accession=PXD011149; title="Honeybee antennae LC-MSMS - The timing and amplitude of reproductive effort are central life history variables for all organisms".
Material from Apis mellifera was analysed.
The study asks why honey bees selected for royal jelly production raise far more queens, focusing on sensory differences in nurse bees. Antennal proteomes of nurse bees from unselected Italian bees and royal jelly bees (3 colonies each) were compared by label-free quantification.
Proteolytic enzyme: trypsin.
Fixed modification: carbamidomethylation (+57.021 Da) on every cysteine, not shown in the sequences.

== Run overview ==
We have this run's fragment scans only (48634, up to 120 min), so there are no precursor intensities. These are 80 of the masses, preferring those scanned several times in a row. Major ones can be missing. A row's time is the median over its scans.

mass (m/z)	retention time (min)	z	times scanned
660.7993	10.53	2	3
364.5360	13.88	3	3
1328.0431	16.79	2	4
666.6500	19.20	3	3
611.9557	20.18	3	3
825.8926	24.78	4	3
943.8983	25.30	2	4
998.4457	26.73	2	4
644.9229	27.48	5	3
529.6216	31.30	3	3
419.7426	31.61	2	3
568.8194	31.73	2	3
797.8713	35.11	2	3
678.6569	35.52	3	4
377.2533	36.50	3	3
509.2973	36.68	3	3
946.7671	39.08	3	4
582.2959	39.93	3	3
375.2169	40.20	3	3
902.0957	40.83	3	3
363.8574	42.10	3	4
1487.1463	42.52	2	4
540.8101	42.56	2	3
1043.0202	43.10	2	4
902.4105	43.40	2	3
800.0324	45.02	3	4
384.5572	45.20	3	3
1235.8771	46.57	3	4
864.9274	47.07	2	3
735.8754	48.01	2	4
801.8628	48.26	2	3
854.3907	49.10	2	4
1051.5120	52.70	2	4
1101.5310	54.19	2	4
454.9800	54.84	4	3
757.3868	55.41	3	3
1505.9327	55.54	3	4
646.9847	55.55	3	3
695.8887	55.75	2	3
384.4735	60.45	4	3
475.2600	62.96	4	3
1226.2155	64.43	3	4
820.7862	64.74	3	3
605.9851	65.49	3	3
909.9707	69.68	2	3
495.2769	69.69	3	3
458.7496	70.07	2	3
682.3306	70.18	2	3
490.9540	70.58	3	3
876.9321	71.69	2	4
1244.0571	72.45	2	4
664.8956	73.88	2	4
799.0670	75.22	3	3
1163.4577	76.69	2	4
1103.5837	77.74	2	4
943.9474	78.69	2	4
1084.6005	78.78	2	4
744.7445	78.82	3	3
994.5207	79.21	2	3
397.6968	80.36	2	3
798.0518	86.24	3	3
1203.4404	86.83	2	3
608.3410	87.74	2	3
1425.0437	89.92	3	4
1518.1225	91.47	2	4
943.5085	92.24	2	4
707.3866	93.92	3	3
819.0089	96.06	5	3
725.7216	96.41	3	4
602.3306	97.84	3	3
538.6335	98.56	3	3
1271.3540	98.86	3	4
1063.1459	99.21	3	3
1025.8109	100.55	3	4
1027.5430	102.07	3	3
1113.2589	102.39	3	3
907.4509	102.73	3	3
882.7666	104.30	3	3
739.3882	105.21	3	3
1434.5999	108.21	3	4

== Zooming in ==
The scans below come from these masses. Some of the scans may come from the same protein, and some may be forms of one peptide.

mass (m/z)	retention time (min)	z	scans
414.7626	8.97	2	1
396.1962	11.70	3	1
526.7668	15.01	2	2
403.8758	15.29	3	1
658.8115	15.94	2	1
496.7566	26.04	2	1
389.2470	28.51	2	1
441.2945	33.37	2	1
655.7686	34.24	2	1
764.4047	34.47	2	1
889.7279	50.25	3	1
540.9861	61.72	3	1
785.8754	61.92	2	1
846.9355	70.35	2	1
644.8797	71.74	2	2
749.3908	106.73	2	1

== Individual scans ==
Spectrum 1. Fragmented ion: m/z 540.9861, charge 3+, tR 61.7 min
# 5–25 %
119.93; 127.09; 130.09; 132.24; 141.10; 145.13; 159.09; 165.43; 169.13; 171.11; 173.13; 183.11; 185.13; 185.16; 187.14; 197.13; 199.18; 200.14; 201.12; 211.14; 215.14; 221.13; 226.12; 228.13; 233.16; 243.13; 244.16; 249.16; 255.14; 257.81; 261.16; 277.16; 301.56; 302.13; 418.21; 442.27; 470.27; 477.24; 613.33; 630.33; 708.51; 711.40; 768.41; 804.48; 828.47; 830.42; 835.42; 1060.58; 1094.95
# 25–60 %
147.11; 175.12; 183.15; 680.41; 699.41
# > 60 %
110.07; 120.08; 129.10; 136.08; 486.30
Sequences that fit:
#1 KNNLPILENVTLPR (90%)
Source protein: Acyl-CoA:lysophosphatidylglycerol acyltransferase 1 isoform X1 (552688, A0A7M7SQN0)
Ion assignments: y1 175.12, y4 486.30, y6 699.41, y7 828.47, b4 470.27, b6 680.41, y2-NH3 255.14, b2-NH3 226.12, a4 442.27

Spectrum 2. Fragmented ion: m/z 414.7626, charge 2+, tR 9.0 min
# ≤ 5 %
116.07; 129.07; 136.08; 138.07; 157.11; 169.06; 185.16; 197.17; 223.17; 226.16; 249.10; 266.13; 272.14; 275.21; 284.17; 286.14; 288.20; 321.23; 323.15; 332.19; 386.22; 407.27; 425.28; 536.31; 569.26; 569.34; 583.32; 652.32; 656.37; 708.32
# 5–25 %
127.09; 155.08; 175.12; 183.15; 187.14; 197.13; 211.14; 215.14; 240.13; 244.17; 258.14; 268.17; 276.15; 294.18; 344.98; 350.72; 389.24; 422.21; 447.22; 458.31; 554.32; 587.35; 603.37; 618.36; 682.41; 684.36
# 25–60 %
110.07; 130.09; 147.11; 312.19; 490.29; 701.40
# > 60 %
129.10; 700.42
Sequences that fit:
#1 KPITIEK (99%)
Source protein: Large ribosomal subunit protein eL6 (409479, A0A7M7GLH5)
Ion assignments: y1 147.11, y2 276.15, y3 389.24, y4 490.29, y5 603.37, y6 700.42, y6^2 350.72, b2 226.16, b6 682.41, y1-H2O 129.10, y1-NH3 130.09, y2-H2O 258.14, b3-H2O 321.23, internal-PIT-H2O 294.18, internal-PIT 312.19, internal-PITI 425.28, internal-PITIE 554.32

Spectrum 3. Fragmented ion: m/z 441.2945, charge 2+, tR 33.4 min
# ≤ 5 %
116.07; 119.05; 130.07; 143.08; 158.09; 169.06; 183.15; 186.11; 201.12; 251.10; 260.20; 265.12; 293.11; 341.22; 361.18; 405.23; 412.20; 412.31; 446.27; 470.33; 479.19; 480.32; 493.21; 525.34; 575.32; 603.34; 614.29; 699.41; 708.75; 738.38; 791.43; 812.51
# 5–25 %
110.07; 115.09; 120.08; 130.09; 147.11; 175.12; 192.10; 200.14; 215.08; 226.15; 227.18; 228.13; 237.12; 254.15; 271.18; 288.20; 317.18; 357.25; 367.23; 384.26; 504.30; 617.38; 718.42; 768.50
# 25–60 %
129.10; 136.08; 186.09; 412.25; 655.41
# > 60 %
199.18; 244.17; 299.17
Sequences that fit:
#1 LIANIIPK (99%)
Source protein: Aldehyde dehydrogenase (LOC411822, A0A7M7MNI1)
Ion assignments: y1 147.11, y2 244.17, y3 357.25, y4 470.33, y6 655.41, y7 768.50, b2 227.18, b4 412.25, b5 525.34, y1-H2O 129.10, y1-NH3 130.09, y2-H2O 226.15, a2 199.18, a4 384.26, internal-IAN 299.17, internal-NII 341.22

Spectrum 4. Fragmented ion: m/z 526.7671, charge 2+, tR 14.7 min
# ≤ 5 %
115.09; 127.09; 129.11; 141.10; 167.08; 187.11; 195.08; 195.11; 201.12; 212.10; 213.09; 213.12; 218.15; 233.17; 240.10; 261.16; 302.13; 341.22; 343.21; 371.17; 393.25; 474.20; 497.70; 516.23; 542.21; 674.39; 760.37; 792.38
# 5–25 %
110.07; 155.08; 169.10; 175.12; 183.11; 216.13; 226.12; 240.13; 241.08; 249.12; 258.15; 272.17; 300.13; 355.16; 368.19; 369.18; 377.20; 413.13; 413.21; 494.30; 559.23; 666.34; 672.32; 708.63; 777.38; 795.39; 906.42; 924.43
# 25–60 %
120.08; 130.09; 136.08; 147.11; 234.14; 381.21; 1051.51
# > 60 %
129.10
Sequences that fit:
#1 KEEGDIFSK (99%)
Source protein: Large ribosomal subunit protein eL6 (409479, A0A7M7GLH5)
Ion assignments: y1 147.11, y2 234.14, y3 381.21, y4 494.30, y6 666.34, y7 795.39, y8 924.43, b2 258.15, b5 559.23, b6 672.32, b8 906.42, y1-H2O 129.10, y1-NH3 130.09, y2-H2O 216.13, y7-H2O 777.38, b2-H2O 240.13, b3-H2O 369.18, b5-NH3 542.21, internal-IF-CO 233.17, internal-IF 261.16, imm F 120.08

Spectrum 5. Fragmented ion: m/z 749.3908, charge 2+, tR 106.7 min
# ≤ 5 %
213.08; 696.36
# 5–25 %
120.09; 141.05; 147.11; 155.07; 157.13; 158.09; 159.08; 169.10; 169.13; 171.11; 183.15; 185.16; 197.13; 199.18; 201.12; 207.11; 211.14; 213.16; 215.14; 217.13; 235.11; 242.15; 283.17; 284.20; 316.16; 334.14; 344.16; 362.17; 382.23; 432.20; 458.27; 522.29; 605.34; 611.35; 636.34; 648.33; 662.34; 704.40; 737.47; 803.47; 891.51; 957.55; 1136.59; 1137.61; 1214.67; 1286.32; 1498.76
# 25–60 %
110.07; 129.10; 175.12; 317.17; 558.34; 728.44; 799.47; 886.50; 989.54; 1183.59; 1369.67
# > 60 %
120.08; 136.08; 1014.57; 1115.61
Sequences that fit:
#1 [Acetyl]-ATFFGEVVFPVSR (99%)
Source protein: Proteasome assembly chaperone 1 (552102, A0A7M7TFU1)
Ion assignments: y1 175.12, y4 458.27, y5 605.34, y6 704.40, y7 803.47, y9 989.54, y10 1136.59, b3 362.17, y1-NH3 158.09, b3-H2O 344.16, internal-FGE 334.14, imm F 120.08

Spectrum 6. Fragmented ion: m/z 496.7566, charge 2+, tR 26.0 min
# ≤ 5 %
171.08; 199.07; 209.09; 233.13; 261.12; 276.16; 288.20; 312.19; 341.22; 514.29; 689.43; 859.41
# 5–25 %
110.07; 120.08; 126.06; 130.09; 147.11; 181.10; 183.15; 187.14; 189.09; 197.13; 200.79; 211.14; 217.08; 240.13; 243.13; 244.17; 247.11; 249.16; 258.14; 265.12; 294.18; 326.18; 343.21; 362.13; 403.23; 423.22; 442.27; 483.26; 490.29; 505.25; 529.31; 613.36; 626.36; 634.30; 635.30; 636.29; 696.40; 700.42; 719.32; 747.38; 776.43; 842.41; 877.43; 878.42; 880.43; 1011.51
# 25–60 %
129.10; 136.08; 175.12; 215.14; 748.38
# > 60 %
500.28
Sequences that fit:
#1 ESYIPLDR (99%)
Source protein: Acyl-CoA:lysophosphatidylglycerol acyltransferase 1 isoform X1 (552688, A0A7M7SQN0)
Ion assignments: y1 175.12, y3 403.23, y4 500.28, y5 613.36, y6 776.43, b2 217.08, y4-NH3 483.26, y7-H2O^2 423.22, b2-H2O 199.07, b3-H2O 362.13, a2 189.09, imm Y 136.08

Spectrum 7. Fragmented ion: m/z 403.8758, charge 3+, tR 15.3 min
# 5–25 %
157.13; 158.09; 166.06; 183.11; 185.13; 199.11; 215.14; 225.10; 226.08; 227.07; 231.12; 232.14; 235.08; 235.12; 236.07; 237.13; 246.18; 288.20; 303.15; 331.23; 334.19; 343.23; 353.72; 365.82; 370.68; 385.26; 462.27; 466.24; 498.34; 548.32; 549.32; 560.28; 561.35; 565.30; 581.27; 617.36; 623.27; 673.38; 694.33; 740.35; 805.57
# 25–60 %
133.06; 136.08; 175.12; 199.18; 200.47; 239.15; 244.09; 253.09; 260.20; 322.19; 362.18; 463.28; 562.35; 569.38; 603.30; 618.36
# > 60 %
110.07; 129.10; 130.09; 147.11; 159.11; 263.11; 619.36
Sequences that fit:
#1 IINEHHYQR (98%)
Source protein: Aldehyde dehydrogenase (LOC411822, A0A7M7MNI1)
Ion assignments: y1 175.12, y3 466.24, y4 603.30, y5 740.35, y5^2 370.68, y1-NH3 158.09, a2 199.18, imm H 110.07, imm Y 136.08

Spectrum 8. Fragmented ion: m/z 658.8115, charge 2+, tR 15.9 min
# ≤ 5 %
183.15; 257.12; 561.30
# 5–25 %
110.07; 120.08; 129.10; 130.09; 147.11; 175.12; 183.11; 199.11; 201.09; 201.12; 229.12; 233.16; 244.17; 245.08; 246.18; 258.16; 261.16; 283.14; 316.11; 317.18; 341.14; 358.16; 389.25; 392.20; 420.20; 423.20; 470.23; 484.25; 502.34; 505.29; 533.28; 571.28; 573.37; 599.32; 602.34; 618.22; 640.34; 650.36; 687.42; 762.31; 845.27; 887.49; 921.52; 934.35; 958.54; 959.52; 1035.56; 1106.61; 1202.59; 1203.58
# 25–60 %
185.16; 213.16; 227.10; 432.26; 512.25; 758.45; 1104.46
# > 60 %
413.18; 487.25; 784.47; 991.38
Sequences that fit:
#1 IVIGGDCDPNEK (99%)
Source protein: Aldehyde dehydrogenase (LOC411822, A0A7M7MNI1)
Ion assignments: y1 147.11, y4 487.25, y6 762.31, y8 934.35, y9 991.38, y10 1104.46, b2 213.16, y1-H2O 129.10, y1-NH3 130.09, y4-NH3 470.23, a2 185.16, internal-PNE 341.14
Likely also present: LDEAEANALKGGK, 2+, precursor 658.35. Ions: b2 229.12, y3 261.16, b3 358.16, y4 389.25, y5 502.34, y6 573.37, y7 687.42, y8 758.45, y9 887.49, y12 1202.59

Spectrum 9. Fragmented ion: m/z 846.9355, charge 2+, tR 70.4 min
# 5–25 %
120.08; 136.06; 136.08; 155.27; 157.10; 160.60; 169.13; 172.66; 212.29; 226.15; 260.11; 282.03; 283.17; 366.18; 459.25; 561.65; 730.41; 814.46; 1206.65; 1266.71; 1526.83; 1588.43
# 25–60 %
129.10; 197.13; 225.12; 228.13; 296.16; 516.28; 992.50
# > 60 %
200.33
Sequences that fit:
#1 VGAMQTIFDTIGPSQK (90%)
Source protein: Acyl-CoA:lysophosphatidylglycerol acyltransferase 1 isoform X1 (552688, A0A7M7SQN0)
Ion assignments: y4 459.25, y5 516.28, y7 730.41, y9 992.50, y11 1206.65, b2 157.10, b3 228.13, a2 129.10, internal-GAM 260.11, imm F 120.08

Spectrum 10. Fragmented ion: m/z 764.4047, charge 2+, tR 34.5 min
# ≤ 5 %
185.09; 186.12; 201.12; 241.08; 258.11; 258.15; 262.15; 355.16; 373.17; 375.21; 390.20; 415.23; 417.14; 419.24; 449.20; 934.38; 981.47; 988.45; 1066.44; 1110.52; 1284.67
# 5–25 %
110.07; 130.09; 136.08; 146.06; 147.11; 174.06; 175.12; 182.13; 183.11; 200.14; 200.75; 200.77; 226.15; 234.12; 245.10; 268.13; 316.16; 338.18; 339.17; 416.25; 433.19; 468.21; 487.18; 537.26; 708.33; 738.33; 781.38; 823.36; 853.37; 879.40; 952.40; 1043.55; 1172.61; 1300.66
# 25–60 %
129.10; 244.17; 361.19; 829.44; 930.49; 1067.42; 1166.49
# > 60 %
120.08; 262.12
Sequences that fit:
#1 QVQELTPVLETDR (99%)
Source protein: Uncharacterized protein LOC102656311 (102656311, A0A7M7G8I4)
Ion assignments: y1 175.12, y7 829.44, y8 930.49, y9 1043.55, y10 1172.61, y11 1300.66, b3-H2O 338.18, b3-NH3 339.17, b4-NH3 468.21, a2 200.14

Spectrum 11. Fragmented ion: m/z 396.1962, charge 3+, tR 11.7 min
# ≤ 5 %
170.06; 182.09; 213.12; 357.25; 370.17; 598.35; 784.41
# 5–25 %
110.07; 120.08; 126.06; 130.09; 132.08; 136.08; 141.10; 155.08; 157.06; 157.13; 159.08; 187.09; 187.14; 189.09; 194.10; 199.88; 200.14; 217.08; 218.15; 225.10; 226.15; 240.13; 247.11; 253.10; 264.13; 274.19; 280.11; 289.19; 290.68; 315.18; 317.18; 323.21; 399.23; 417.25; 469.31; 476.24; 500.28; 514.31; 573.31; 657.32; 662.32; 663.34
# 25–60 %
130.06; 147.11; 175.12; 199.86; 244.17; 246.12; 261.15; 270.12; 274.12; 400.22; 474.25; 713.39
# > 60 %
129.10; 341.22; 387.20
Sequences that fit:
#1 EWSADEKPPK (99%)
Source protein: Aldehyde dehydrogenase (LOC411822, A0A7M7MNI1)
Ion assignments: y1 147.11, y2 244.17, y3 341.22, y4 469.31, y5 598.35, y6 713.39, y7 784.41, y1-H2O 129.10, y1-NH3 130.09, y2-H2O 226.15, y3-H2O 323.21, y5-H2O^2 290.68

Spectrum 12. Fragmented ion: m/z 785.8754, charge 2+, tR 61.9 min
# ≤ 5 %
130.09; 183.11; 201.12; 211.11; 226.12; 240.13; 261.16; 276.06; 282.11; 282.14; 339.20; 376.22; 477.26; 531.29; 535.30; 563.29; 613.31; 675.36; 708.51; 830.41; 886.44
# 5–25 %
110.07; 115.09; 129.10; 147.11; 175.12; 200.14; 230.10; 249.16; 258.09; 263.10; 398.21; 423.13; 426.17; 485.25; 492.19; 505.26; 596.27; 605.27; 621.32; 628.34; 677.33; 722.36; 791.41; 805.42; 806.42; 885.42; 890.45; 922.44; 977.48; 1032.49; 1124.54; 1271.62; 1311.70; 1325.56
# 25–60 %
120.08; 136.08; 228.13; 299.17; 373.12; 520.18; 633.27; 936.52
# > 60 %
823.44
Sequences that fit:
#1 FDYIFYTGSSSVGK (99%)
Source protein: Aldehyde dehydrogenase (LOC411822, A0A7M7MNI1)
Ion assignments: y1 147.11, y5 477.26, y7 621.32, y8 722.36, y9 885.42, y10 1032.49, b2 263.10, b3 426.17, y1-H2O 129.10, y1-NH3 130.09, imm F 120.08, imm Y 136.08
Likely also present: NLAFFSTNAVEGTAK, 2+, precursor 785.40. Ions: b2 228.13, b3 299.17, y5 505.26, y7 675.36, y9 890.45, y10 977.48, y12 1271.62

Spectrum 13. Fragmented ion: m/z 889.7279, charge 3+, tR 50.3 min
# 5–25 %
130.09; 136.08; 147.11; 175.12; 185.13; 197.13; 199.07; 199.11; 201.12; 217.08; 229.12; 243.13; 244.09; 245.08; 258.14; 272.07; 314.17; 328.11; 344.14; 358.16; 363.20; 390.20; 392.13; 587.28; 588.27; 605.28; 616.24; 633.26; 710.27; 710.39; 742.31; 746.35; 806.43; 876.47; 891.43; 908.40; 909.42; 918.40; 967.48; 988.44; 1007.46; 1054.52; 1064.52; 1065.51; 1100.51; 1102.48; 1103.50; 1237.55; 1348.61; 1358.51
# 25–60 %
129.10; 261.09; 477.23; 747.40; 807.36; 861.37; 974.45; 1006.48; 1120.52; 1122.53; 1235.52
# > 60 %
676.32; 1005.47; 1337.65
Sequences that fit:
#1 SKECQIDIESELDDPTMAQSNEK (99%)
Source protein: Aldehyde dehydrogenase (LOC411822, A0A7M7MNI1)
Ion assignments: y1 147.11, y3 390.20, y4 477.23, y5 605.28, y6 676.32, y7 807.36, y8 908.40, y9 1005.47, y10 1120.52, y11 1235.52, y12 1348.61, b5 633.26, b6 746.35, b7 861.37, b8 974.45, b9 1103.50, y1-H2O 129.10, y1-NH3 130.09, y2-H2O 258.14, y5-H2O 587.28, y5-NH3 588.27, y9-NH3 988.44, y10-H2O 1102.48, b2-NH3 199.11, b5-NH3 616.24, internal-ES-H2O 199.07, internal-ID-CO 201.12, internal-ES 217.08, internal-ID 229.12, internal-IE 243.13, internal-DDP 328.11, internal-LDD 344.14, internal-DIE 358.16

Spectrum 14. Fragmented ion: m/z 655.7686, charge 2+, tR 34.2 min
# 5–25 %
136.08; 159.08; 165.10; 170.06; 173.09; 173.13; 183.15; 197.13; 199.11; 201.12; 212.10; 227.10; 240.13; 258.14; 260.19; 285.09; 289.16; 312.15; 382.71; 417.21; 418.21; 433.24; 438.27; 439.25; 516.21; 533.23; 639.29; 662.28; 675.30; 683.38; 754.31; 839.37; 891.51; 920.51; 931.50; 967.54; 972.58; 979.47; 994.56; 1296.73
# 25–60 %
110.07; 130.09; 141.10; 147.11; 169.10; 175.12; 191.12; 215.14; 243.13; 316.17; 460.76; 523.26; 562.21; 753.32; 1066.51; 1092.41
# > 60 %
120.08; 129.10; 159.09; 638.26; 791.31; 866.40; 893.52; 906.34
Sequences that fit:
#1 AFWDEEDENR (99%)
Source protein: Proteasome assembly chaperone 1 (552102, A0A7M7TFU1)
Ion assignments: y1 175.12, y2 289.16, y3 418.21, y4 533.23, y5 662.28, y6 791.31, y7 906.34, y8 1092.41, y4-NH3 516.21, a2 191.12, imm F 120.08, imm W 159.09
Likely also present: LESLIDDGQYR, 2+, precursor 654.83. Ions: b2 243.13, y4 523.26, y6 753.32, y7 866.40, y9 1066.51

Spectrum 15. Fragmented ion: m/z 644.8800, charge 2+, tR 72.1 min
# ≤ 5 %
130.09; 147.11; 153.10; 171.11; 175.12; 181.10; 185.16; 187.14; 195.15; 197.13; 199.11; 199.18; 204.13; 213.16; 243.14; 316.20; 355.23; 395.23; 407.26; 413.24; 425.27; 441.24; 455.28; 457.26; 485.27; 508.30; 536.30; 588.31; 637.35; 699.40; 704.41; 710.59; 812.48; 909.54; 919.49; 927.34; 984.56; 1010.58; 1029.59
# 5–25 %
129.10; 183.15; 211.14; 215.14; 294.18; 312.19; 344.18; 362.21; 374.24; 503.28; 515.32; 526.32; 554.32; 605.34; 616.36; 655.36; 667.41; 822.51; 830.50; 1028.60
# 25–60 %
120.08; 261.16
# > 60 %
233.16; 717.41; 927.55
Sequences that fit:
#1 FLTPITLELGGK (99%)
Source protein: Aldehyde dehydrogenase (LOC411822, A0A7M7MNI1)
Ion assignments: y1 147.11, y2 204.13, y4 374.24, y5 503.28, y6 616.36, y7 717.41, y8 830.50, y9 927.55, b2 261.16, b3 362.21, b9 1028.60, y1-H2O 129.10, y1-NH3 130.09, y5-H2O 485.27, y7-H2O 699.40, y8-H2O 812.48, y9-H2O 909.54, y9-H2O^2 455.28, b9-H2O 1010.58, a2 233.16, internal-LG 171.11, internal-TP-H2O 181.10, internal-PI-CO 183.15, internal-LT-CO 187.14, internal-LT-H2O 197.13, internal-TP 199.11, internal-PI 211.14, internal-LT 215.14, internal-LE 243.14, internal-LTP-H2O 294.18, internal-LTP 312.19, internal-TLE 344.18, internal-TPIT 413.24, internal-LTPI 425.27, internal-ITLE 457.26, internal-PITLE 554.32, imm F 120.08

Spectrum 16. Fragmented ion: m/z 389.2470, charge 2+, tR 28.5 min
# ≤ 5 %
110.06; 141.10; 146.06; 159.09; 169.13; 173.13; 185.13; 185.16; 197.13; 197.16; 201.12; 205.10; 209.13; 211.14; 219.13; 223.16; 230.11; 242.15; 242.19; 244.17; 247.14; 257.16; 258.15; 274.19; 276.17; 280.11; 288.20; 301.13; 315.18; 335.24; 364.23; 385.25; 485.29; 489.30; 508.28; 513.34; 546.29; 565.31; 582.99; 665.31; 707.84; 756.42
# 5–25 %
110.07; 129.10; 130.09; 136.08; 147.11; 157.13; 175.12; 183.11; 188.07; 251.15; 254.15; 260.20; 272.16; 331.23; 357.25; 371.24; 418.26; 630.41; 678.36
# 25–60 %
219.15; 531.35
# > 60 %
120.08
Sequences that fit:
#1 FVISAIK (99%)
Source protein: Large ribosomal subunit protein eL6 (409479, A0A7M7GLH5)
Ion assignments: y1 147.11, y2 260.20, y3 331.23, y4 418.26, y5 531.35, y6 630.41, b2 247.14, y1-H2O 129.10, y1-NH3 130.09, y2-H2O 242.19, y4-NH3^2 201.12, y5-H2O 513.34, a2 219.15, internal-AI-CO 157.13, internal-AI 185.13, internal-ISA-H2O 254.15, internal-ISA 272.16, imm F 120.08

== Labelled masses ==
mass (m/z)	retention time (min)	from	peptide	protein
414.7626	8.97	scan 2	KPITIEK	Large ribosomal subunit protein eL6 (A0A7M7GLH5)
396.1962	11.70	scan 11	EWSADEKPPK	Aldehyde dehydrogenase (A0A7M7MNI1)
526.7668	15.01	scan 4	KEEGDIFSK	Large ribosomal subunit protein eL6 (A0A7M7GLH5)
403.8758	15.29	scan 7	IINEHHYQR	Aldehyde dehydrogenase (A0A7M7MNI1)
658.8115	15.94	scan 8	IVIGGDCDPNEK	Aldehyde dehydrogenase (A0A7M7MNI1)
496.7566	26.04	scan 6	ESYIPLDR	Acyl-CoA:lysophosphatidylglycerol acyltransferase 1 isoform X1 (A0A7M7SQN0)
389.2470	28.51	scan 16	FVISAIK	Large ribosomal subunit protein eL6 (A0A7M7GLH5)
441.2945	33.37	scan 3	LIANIIPK	Aldehyde dehydrogenase (A0A7M7MNI1)
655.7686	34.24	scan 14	AFWDEEDENR	Proteasome assembly chaperone 1 (A0A7M7TFU1)
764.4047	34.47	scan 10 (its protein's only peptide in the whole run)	QVQELTPVLETDR	Uncharacterized protein LOC102656311 (A0A7M7G8I4) (rests on one peptide)
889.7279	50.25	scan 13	SKECQIDIESELDDPTMAQSNEK	Aldehyde dehydrogenase (A0A7M7MNI1)
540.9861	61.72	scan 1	KNNLPILENVTLPR	Acyl-CoA:lysophosphatidylglycerol acyltransferase 1 isoform X1 (A0A7M7SQN0)
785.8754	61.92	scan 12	FDYIFYTGSSSVGK	Aldehyde dehydrogenase (A0A7M7MNI1)
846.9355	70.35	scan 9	VGAMQTIFDTIGPSQK	Acyl-CoA:lysophosphatidylglycerol acyltransferase 1 isoform X1 (A0A7M7SQN0)
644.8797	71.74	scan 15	FLTPITLELGGK	Aldehyde dehydrogenase (A0A7M7MNI1)
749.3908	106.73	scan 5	[Acetyl]-ATFFGEVVFPVSR	Proteasome assembly chaperone 1 (A0A7M7TFU1)

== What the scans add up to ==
- Scans 1, 6 and 9: 3 peptides of Acyl-CoA:lysophosphatidylglycerol acyltransferase 1 isoform X1 (552688, A0A7M7SQN0). These scans cover residues 174-181 and 206-235 of its 376 residues.
- Scans 2, 4 and 16: 3 peptides of Large ribosomal subunit protein eL6 (409479, A0A7M7GLH5). These scans cover residues 73-79, 210-218 and 239-245 of its 274 residues.
- Scans 3, 7, 8, 11, 12, 13 and 15: 7 peptides of Aldehyde dehydrogenase (LOC411822, A0A7M7MNI1). These scans cover residues 25-47, 128-137, 197-204, 229-242, 251-262, 333-341 and 351-362 of its 554 residues.
- Scans 5 and 14: 2 peptides of Proteasome assembly chaperone 1 (552102, A0A7M7TFU1). These scans cover residues 2-24 of its 240 residues.